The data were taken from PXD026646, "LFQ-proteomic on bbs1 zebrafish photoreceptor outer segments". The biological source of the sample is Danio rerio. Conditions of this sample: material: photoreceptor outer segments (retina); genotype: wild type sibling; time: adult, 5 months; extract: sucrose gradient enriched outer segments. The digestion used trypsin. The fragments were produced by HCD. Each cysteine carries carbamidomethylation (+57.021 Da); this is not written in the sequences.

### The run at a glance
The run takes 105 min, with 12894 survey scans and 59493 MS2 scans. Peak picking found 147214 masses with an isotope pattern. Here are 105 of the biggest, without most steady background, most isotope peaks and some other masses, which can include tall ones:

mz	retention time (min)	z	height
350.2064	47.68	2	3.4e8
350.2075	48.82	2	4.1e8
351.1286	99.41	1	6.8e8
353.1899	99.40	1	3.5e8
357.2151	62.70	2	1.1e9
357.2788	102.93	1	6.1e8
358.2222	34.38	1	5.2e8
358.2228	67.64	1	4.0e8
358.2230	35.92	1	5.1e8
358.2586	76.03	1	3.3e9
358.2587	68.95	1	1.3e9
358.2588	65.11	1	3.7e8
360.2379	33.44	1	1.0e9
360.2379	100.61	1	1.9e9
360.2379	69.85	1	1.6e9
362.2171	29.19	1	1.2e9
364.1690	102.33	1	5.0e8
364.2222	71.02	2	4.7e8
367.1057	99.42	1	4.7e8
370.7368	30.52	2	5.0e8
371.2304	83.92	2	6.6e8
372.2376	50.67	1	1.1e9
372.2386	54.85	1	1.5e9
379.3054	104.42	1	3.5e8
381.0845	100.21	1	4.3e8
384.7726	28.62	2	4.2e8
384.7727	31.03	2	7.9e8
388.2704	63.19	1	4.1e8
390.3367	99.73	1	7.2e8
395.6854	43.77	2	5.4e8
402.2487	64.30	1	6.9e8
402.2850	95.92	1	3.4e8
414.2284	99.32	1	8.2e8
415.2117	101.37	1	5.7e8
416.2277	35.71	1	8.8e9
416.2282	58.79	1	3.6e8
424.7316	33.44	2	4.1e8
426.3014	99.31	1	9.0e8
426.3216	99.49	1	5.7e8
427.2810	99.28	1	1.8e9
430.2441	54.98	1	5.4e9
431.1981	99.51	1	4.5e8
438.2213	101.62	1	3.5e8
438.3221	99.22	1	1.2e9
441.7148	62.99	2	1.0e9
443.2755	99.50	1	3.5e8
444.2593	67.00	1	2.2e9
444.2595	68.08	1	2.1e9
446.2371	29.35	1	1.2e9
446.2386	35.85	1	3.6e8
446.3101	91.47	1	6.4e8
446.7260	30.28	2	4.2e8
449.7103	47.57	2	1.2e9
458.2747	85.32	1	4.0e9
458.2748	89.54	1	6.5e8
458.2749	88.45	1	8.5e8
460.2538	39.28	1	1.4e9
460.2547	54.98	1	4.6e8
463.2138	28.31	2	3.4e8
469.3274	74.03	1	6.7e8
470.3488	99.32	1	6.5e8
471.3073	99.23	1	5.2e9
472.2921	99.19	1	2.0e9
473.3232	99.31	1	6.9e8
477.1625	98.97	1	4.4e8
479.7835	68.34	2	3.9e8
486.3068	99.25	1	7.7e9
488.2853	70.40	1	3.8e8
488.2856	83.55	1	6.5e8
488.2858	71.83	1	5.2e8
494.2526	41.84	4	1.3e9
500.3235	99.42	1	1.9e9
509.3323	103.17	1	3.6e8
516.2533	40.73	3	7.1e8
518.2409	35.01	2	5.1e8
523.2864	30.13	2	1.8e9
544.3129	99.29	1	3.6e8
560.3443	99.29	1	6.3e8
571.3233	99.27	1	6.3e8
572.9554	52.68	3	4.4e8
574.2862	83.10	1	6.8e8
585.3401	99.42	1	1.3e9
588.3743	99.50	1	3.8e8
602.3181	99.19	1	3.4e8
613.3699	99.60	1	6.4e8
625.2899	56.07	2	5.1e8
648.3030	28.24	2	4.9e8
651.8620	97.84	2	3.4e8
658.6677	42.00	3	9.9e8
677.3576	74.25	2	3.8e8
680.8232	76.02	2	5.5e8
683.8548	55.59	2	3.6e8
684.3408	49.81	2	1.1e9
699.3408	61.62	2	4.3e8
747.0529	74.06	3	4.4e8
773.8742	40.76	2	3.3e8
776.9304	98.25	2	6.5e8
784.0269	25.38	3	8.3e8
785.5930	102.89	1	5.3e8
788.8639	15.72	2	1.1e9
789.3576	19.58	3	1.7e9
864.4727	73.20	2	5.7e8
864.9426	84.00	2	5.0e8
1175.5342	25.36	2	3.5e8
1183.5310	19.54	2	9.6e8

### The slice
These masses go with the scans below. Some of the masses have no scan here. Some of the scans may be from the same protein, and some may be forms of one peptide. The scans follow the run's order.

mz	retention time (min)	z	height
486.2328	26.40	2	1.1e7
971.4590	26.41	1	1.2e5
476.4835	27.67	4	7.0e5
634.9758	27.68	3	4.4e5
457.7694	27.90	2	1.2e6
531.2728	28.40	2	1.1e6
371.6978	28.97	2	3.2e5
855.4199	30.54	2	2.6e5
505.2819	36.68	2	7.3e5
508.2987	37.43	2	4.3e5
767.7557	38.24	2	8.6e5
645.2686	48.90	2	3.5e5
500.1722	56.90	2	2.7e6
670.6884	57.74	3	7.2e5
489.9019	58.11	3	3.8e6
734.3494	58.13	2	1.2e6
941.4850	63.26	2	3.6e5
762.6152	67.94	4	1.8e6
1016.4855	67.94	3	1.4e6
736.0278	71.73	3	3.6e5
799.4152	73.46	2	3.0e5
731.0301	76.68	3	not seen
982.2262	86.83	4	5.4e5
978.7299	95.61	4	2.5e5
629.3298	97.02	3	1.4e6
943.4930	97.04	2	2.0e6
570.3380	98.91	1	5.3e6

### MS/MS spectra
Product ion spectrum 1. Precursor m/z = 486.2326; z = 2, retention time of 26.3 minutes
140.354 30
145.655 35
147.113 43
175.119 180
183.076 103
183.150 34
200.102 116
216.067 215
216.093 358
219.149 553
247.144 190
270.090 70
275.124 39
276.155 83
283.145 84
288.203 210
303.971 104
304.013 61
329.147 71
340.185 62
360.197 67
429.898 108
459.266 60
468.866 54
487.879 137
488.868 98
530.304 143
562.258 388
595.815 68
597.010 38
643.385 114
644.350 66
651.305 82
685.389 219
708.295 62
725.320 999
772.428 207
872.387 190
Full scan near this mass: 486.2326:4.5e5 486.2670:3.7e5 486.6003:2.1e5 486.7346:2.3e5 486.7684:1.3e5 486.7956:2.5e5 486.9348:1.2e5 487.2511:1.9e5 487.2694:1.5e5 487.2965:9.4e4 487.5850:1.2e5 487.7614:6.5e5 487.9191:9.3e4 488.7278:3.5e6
First choice: VFYGNTDR - 98%
Annotation:
175.119  y(1)
562.258  y(5)
725.320  y(6)
872.387  y(7)
247.144  b(2)
708.295  y(6)-NH3
219.149  a(2)

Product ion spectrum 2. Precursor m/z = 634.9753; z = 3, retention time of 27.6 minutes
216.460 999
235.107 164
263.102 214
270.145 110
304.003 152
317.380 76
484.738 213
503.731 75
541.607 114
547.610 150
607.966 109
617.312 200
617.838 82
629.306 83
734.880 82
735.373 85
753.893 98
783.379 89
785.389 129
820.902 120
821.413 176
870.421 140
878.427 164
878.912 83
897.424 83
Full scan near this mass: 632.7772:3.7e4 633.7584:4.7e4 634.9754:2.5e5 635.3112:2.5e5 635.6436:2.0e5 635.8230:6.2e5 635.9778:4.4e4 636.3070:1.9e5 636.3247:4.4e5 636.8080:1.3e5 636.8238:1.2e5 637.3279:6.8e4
First choice: FDATSM[Oxidation]HARPDIAAQQK - 90%
Annotation:
617.838  y(11)++
734.880  y(13)++
785.389  y(14)++
820.902  y(15)++
547.610  y(15)+++
878.427  y(16)++
263.102  b(2)
878.912  b(16)++
235.107  a(2)
629.306  prec-NH3+++

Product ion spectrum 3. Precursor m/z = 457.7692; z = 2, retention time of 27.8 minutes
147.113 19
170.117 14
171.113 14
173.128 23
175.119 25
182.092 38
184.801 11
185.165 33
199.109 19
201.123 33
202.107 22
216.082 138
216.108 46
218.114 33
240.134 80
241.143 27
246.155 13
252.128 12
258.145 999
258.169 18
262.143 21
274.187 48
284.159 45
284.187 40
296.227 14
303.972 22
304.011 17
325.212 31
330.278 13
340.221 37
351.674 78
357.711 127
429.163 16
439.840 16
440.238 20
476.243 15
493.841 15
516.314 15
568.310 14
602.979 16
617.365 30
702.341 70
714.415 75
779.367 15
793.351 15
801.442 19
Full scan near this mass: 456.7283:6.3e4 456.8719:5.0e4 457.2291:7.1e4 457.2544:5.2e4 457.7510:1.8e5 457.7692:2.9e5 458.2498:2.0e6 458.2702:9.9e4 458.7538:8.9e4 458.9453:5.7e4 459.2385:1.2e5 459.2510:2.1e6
First choice: LSPTQQLK - 90%
Annotation:
147.113  y(1)
516.314  y(4)
617.365  y(5)
714.415  y(6)
357.711  y(6)++
801.442  y(7)
201.123  b(2)
173.128  a(2)

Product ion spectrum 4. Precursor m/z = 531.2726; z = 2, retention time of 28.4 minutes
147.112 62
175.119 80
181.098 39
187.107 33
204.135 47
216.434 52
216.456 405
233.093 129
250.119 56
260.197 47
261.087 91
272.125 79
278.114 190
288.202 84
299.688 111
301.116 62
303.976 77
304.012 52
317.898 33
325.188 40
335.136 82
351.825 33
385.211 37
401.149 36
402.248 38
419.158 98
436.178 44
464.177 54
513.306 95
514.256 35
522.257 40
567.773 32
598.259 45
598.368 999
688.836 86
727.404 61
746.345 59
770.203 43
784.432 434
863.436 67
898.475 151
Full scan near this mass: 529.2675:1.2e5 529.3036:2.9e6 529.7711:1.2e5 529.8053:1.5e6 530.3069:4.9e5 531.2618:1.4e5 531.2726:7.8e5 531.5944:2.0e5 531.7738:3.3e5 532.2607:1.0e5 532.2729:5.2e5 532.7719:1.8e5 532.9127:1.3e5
First choice: YNGEPVQVR - 99%
Annotation:
175.119  y(1)
402.248  y(3)
598.368  y(5)
299.688  y(5)++
727.404  y(6)
784.432  y(7)
898.475  y(8)
278.114  b(2)
335.136  b(3)
464.177  b(4)
261.087  b(2)-NH3
250.119  a(2)
301.116  internal NGE
325.188  internal PVQ

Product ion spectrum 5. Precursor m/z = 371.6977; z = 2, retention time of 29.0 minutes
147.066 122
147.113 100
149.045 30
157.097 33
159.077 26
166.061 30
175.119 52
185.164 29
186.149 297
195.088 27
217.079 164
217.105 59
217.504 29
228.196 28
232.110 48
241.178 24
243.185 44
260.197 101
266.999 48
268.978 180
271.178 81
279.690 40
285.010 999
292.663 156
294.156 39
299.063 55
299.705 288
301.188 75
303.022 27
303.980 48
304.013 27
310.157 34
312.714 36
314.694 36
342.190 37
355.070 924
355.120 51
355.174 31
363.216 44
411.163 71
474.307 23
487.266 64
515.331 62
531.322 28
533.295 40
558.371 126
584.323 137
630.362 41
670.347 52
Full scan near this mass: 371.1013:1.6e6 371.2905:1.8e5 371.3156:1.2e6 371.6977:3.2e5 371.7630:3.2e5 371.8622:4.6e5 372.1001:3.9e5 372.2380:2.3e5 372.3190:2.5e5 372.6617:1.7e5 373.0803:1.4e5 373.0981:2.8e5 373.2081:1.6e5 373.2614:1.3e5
First choice: ASPWGPK - 90%
Annotation:
147.113  y(1)
301.188  y(3)
487.266  y(4)
584.323  y(5)
292.663  y(5)++
159.077  b(2)

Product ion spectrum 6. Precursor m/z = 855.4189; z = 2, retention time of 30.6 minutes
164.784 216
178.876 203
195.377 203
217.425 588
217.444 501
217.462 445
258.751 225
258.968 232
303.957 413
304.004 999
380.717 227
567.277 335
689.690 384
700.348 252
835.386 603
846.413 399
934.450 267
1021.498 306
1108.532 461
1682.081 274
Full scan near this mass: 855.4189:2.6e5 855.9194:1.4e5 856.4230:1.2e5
First choice: QTLSTASSVGSSQVDSR - 90%
Annotation:
835.386  y(8)
934.450  y(9)
1021.498  y(10)
1108.532  y(11)
846.413  prec-H2O++

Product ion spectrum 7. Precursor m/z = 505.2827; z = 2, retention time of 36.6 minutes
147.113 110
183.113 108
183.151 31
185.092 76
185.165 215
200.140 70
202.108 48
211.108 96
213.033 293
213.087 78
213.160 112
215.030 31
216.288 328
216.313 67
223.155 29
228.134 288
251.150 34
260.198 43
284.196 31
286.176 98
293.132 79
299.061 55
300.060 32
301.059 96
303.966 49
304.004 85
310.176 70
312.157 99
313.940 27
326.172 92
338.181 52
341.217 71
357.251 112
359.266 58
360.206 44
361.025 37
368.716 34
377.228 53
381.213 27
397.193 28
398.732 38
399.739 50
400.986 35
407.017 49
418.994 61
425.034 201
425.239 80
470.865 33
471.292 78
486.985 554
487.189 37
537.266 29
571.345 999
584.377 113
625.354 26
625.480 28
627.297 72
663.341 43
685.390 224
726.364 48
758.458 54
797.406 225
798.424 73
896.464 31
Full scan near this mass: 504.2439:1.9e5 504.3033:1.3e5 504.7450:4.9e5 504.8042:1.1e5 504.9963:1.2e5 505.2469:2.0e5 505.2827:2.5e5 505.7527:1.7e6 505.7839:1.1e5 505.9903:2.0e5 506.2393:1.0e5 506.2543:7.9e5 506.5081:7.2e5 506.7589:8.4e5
First choice: LVAVTTDYK - 90%
Annotation:
147.113  y(1)
310.176  y(2)
627.297  y(5)
726.364  y(6)
797.406  y(7)
896.464  y(8)
213.160  b(2)
284.196  b(3)
185.165  a(2)

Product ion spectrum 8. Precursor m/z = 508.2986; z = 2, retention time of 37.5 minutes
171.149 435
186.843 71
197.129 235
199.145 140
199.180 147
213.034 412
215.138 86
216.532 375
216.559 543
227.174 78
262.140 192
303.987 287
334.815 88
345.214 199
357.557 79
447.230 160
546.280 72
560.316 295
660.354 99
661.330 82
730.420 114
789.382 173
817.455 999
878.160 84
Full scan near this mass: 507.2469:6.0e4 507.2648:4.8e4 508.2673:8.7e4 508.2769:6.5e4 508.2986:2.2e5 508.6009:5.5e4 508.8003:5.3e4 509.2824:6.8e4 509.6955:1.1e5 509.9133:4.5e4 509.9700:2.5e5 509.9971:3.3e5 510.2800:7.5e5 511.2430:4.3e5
First choice: VVSGILSQGR - 90%
Annotation:
447.230  y(4)
560.316  y(5)
730.420  y(7)
817.455  y(8)
199.145  b(2)
171.149  a(2)

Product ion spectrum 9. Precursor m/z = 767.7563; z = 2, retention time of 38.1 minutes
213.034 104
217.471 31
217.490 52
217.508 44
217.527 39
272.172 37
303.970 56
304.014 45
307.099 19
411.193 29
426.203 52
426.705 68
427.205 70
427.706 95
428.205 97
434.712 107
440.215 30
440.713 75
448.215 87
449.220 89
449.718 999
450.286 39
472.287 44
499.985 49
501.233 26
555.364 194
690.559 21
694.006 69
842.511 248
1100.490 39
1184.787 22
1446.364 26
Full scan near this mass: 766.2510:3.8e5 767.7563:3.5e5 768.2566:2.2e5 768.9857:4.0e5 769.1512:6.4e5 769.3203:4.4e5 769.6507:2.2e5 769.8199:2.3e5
First choice: none found

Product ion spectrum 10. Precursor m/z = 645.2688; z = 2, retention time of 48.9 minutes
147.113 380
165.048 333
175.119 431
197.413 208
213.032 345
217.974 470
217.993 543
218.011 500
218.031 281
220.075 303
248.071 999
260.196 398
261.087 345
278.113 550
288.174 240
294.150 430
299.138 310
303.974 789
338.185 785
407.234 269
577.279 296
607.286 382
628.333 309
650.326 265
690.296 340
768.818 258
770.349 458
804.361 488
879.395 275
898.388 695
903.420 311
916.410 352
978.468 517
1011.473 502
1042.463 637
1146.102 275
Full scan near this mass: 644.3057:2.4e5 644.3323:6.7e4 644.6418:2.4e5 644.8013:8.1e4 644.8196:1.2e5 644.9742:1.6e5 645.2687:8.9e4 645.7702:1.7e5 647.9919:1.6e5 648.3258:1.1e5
First choice: SCYNDGWLM[Oxidation]K - 99%
Annotation:
147.113  y(1)
294.150  y(2)
407.234  y(3)
650.326  y(5)
879.395  y(7)
1042.463  y(8)
248.071  b(2)
978.468  y(8)-CH4SO
220.075  a(2)

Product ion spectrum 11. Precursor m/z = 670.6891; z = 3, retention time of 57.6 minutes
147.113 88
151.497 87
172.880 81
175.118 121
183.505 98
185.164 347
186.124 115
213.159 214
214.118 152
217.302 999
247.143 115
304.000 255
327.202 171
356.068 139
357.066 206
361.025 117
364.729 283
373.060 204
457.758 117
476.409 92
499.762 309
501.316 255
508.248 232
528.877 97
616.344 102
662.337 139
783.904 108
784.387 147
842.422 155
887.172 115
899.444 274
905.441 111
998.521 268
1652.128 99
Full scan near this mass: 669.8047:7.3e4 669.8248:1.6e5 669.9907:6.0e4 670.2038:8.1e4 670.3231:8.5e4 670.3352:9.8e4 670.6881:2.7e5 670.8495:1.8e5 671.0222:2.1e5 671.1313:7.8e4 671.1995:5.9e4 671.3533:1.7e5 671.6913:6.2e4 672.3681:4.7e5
First choice: LVNVQTEDLPEGVDPTRK - 90%
Annotation:
147.113  y(1)
501.316  y(4)
616.344  y(5)
998.521  y(9)
499.762  y(9)++
842.422  y(15)++
213.159  b(2)
327.202  b(3)
899.444  b(8)
783.904  y(14)-H2O++
784.387  y(14)-NH3++
185.164  a(2)

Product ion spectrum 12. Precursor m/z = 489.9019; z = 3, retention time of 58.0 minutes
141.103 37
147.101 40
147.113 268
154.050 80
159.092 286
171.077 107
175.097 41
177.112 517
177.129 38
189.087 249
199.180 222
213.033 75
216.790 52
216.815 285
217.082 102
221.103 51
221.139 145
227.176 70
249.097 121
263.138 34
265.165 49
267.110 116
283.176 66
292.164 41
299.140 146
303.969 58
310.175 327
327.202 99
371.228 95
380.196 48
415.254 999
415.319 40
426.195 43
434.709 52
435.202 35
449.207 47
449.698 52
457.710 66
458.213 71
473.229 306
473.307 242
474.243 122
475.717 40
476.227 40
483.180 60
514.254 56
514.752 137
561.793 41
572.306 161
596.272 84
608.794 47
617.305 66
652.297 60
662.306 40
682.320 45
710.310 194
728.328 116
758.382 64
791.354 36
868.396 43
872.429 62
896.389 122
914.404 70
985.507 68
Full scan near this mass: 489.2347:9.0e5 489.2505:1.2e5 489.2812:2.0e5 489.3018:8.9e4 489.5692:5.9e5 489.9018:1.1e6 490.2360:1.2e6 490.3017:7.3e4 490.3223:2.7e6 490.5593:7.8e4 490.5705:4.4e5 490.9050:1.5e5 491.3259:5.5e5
First choice: SEEHLNWVYYK - 99%
Annotation:
147.113  y(1)
310.175  y(2)
572.306  y(4)
758.382  y(5)
872.429  y(6)
985.507  y(7)
561.793  y(8)++
217.082  b(2)
483.180  b(4)
596.272  b(5)
710.310  b(6)
896.389  b(7)
292.164  y(2)-H2O
617.305  y(9)-H2O++
682.320  y(10)-NH3++
652.297  b(10)-H2O++
189.087  a(2)
868.396  a(7)
380.196  internal EHL
159.092  W immonium

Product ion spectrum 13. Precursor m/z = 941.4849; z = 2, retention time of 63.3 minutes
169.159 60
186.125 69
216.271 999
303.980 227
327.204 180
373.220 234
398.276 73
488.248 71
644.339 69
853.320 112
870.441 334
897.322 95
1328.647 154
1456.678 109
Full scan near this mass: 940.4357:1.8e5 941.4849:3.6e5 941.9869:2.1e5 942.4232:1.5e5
Relative to scan 11, this peptide measures about 128.09 Da lighter. Shared peaks include that scan's b(3). Shifted by that mass: scan 11's y(4) to 373.220 (y(3) here), y(5) to 488.248 (y(4) here), y(9) to 870.441 (y(8) here).
First choice: LVNVQTEDLPEGVDPTR - 90%
Annotation:
373.220  y(3)
488.248  y(4)
644.339  y(6)
870.441  y(8)
1328.647  y(12)
327.204  b(3)

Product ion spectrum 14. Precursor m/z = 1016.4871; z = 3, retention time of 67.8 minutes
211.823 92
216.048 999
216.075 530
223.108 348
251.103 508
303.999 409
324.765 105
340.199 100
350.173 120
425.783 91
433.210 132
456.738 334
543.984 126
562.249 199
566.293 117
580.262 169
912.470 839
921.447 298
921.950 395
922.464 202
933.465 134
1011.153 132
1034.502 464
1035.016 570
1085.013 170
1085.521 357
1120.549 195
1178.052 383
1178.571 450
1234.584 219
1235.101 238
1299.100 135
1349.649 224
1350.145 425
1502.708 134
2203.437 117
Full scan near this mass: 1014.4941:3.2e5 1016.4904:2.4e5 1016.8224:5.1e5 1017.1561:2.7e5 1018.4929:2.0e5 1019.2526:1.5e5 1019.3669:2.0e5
First choice: SYVTEIDATPEPNKPSQYDPHLGFGER - 90%
Annotation:
912.470  y(8)
456.738  y(8)++
1502.708  y(13)
921.447  y(16)++
1034.502  y(18)++
1085.013  y(19)++
1120.549  y(20)++
1178.052  y(21)++
1234.584  y(22)++
1299.100  y(23)++
1349.649  y(24)++
251.103  b(2)
350.173  b(3)
580.262  b(5)
433.210  b(4)-H2O
562.249  b(5)-H2O
223.108  a(2)
340.199  internal PNK
566.293  internal PEPNK
921.950  y(16)++ isotope
1085.521  y(19)++ isotope
1350.145  y(24)++ isotope

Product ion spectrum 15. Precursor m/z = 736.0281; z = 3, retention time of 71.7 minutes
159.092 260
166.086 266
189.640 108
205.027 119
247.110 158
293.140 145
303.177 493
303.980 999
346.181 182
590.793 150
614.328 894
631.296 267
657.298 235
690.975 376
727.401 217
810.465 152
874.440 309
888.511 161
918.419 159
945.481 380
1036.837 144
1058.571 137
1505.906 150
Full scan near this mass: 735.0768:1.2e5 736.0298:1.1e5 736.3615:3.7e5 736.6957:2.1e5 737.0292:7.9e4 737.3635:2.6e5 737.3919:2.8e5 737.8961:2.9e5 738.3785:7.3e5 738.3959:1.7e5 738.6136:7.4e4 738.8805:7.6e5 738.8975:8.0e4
First choice: VM[Oxidation]VATQEQMNLAM[Oxidation]LPVDQR - 90%
Annotation:
303.177  y(2)
614.328  y(5)
727.401  y(6)
874.440  y(7)
945.481  y(8)
1058.571  y(9)
247.110  b(2)
346.181  b(3)

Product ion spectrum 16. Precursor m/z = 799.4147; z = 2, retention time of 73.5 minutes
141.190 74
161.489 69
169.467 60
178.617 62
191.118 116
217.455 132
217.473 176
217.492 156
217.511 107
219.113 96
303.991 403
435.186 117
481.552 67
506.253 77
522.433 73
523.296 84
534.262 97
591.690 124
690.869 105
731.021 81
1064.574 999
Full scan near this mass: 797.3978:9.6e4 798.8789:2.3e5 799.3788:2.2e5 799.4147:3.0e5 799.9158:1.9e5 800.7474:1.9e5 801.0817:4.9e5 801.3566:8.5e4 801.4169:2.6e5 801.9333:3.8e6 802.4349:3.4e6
First choice: AFTDVPTVQIYSTR - 60% / something unlisted - 40%
Annotation:
1064.574  y(9)
219.113  b(2)
435.186  b(4)
534.262  b(5)
191.118  a(2)

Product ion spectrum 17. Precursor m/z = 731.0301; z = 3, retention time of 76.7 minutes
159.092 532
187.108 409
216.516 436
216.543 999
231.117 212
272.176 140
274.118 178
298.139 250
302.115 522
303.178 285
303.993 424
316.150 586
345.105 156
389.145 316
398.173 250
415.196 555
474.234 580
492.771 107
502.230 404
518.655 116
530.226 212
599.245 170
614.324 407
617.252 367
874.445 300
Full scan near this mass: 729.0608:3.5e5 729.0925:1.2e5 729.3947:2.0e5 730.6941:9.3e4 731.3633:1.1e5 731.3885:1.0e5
First choice: VMVATQEQMNLAM[Oxidation]LPVDQR at M+1 - 60% / something unlisted - 40%
Annotation:
303.178  y(2)
614.324  y(5)
874.445  y(7)
231.117  b(2)

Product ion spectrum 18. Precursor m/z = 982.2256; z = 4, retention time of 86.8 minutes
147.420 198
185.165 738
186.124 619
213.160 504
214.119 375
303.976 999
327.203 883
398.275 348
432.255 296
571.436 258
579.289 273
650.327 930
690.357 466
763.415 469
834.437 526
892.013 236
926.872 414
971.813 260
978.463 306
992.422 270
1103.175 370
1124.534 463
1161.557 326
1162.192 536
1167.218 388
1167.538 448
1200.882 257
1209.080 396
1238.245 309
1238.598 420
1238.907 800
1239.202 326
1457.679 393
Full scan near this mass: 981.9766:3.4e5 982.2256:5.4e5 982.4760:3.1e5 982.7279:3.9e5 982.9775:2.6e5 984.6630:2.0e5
First choice: LVNVQTEDLPEGVDPTRKEDYLSDDDFALAM[Oxidation]GISR at M+1 - 90%
Annotation:
432.255  y(4)
579.289  y(5)
650.327  y(6)
763.415  y(7)
834.437  y(8)
1124.534  y(30)+++
1167.218  y(31)+++
1238.245  y(33)+++
213.160  b(2)
327.203  b(3)
185.165  a(2)

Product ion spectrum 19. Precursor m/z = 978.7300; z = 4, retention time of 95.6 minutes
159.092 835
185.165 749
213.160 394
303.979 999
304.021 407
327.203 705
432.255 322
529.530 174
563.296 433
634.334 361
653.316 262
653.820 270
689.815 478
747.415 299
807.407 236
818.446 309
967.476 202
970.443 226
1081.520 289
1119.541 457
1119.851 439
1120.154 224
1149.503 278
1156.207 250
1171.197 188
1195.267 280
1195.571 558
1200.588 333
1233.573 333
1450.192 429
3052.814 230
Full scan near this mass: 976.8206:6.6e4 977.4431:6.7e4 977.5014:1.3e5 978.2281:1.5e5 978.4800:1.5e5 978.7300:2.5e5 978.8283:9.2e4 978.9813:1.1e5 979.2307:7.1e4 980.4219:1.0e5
First choice: LVNVQTEDLPEGVDPTRKEDYLSDDDFALAMGISR at M+3 - 90%
Annotation:
432.255  y(4)
563.296  y(5)
634.334  y(6)
747.415  y(7)
818.446  y(8)
1195.571  y(11)
1200.588  y(21)++
213.160  b(2)
327.203  b(3)
185.165  a(2)

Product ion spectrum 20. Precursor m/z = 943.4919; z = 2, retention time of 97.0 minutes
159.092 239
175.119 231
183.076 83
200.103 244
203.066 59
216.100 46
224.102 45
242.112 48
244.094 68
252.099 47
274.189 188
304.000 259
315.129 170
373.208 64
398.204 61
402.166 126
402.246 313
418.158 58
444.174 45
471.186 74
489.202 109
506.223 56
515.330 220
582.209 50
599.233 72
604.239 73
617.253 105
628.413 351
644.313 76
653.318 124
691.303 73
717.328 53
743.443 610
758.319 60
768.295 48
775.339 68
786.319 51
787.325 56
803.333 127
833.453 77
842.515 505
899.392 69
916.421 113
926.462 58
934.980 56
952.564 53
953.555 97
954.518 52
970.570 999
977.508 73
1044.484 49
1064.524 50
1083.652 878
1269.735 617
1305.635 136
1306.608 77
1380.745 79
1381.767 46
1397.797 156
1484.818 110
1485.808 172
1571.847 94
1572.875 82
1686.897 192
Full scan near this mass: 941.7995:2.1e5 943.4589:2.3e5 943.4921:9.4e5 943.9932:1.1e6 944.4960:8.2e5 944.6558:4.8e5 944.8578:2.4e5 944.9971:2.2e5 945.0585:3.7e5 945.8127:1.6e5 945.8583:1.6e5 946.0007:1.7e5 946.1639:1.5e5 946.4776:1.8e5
First choice: AQDSSQWLQVDLLQVR - 99%
Annotation:
175.119  y(1)
274.189  y(2)
402.246  y(3)
515.330  y(4)
628.413  y(5)
743.443  y(6)
842.515  y(7)
970.570  y(8)
1083.652  y(9)
1269.735  y(10)
1397.797  y(11)
1484.818  y(12)
1571.847  y(13)
1686.897  y(14)
200.103  b(2)
315.129  b(3)
402.166  b(4)
489.202  b(5)
617.253  b(6)
803.333  b(7)
916.421  b(8)
1044.484  b(9)
952.564  y(8)-H2O
953.555  y(8)-NH3
1380.745  y(11)-NH3
183.076  b(2)-NH3
471.186  b(5)-H2O
599.233  b(6)-H2O
786.319  b(7)-NH3
899.392  b(8)-NH3
775.339  a(7)
934.980  prec-NH3++
203.066  internal DS
216.100  internal SQ
244.094  internal QD
418.158  internal QDSS
159.092  W immonium

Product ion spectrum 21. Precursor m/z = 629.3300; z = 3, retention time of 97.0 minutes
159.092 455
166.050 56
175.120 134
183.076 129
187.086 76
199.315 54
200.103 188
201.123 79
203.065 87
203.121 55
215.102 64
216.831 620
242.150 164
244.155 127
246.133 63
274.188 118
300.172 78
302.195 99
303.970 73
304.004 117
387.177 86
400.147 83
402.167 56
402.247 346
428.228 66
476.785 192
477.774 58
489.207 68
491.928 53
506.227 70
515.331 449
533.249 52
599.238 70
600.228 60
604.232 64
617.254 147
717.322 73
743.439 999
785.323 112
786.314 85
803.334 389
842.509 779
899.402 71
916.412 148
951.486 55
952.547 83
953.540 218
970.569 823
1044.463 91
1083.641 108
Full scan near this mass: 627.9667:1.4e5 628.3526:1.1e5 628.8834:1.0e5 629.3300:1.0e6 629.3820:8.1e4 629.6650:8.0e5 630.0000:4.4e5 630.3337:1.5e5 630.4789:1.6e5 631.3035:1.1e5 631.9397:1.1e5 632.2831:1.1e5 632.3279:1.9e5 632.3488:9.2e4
Same neutral mass as scan 20, at another charge and at about the same time. Recurring here: that scan's b(8), y(1), y(2), y(3), y(4), y(6), y(7) and y(8).
First choice: AQDSSQWLQVDLLQVR - 99%
Annotation:
175.120  y(1)
274.188  y(2)
402.247  y(3)
515.331  y(4)
743.439  y(6)
842.509  y(7)
970.569  y(8)
200.103  b(2)
402.167  b(4)
617.254  b(6)
803.334  b(7)
916.412  b(8)
953.540  y(8)-NH3
476.785  y(8)-H2O++
183.076  b(2)-NH3
599.238  b(6)-H2O
600.228  b(6)-NH3
785.323  b(7)-H2O
786.314  b(7)-NH3
203.065  internal DS
215.102  internal VD
242.150  internal LQ
300.172  internal WL
428.228  internal QWL
489.207  internal SSQW
159.092  W immonium

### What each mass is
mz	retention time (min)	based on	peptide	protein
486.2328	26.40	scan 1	VFYGNTDR	rs1b
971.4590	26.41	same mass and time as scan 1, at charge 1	VFYGNTDR	rs1b
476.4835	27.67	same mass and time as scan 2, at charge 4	FDATSM[Oxidation]HARPDIAAQQK	vil1
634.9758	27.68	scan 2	FDATSM[Oxidation]HARPDIAAQQK	vil1
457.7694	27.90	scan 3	LSPTQQLK	NDUFA4 mitochondrial complex-associated-like 2b (A0A286YA77)
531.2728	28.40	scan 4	YNGEPVQVR	vil1
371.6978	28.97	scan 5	ASPWGPK	hdlbpa
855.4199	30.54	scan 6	QTLSTASSVGSSQVDSR	clasp2
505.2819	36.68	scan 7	LVAVTTDYK	NDUFA4 mitochondrial complex-associated-like 2b (A0A286YA77)
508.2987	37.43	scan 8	VVSGILSQGR	rs1b
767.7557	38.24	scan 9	no label	-
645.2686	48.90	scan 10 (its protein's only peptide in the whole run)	SCYNDGWLM[Oxidation]K	gcsha (rests on one peptide)
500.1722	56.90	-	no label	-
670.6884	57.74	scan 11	LVNVQTEDLPEGVDPTRK	vil1
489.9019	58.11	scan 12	SEEHLNWVYYK	rs1b
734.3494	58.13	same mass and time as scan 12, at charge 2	SEEHLNWVYYK	rs1b
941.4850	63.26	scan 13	LVNVQTEDLPEGVDPTR	vil1
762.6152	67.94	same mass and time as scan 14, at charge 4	SYVTEIDATPEPNKPSQYDPHLGFGER	ndufb7
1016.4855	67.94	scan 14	SYVTEIDATPEPNKPSQYDPHLGFGER	ndufb7
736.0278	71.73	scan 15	VM[Oxidation]VATQEQMNLAM[Oxidation]LPVDQR	ndufb7
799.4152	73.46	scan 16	AFTDVPTVQIYSTR (uncertain)	clasp2, if the peptide is right
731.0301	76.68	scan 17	VMVATQEQMNLAM[Oxidation]LPVDQR at M+1 (uncertain)	ndufb7, if the peptide is right
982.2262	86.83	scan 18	LVNVQTEDLPEGVDPTRKEDYLSDDDFALAM[Oxidation]GISR at M+1	vil1
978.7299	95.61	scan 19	LVNVQTEDLPEGVDPTRKEDYLSDDDFALAMGISR at M+3	vil1
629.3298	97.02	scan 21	AQDSSQWLQVDLLQVR	rs1b
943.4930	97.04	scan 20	AQDSSQWLQVDLLQVR	rs1b
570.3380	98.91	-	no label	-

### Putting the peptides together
- Scans 1, 8, 12, 20 and 21: 4 peptides of Retinoschisin 1b isoform X1 (rs1b, A0AC58IJJ7). These scans cover residues 142-167, 183-193 and 201-208 of its 250 residues.
- Scans 2, 4, 11, 13, 18 and 19: 5 peptides of Villin-1 (vil1, F1QVU3). These scans cover residues 377-393, 472-480 and 779-813 of its 834 residues.
- Scans 3 and 7: 2 peptides of NDUFA4 mitochondrial complex-associated-like 2b (A0A286YA77). These scans cover residues 58-74 of its 83 residues.
- Scans 14 and 15: 2 peptides of NADH dehydrogenase [ubiquinone] 1 beta subcomplex subunit 7 (ndufb7, Q6P6E5). These scans cover residues 8-34 and 38-56 of its 120 residues. Scan 17 may belong here too.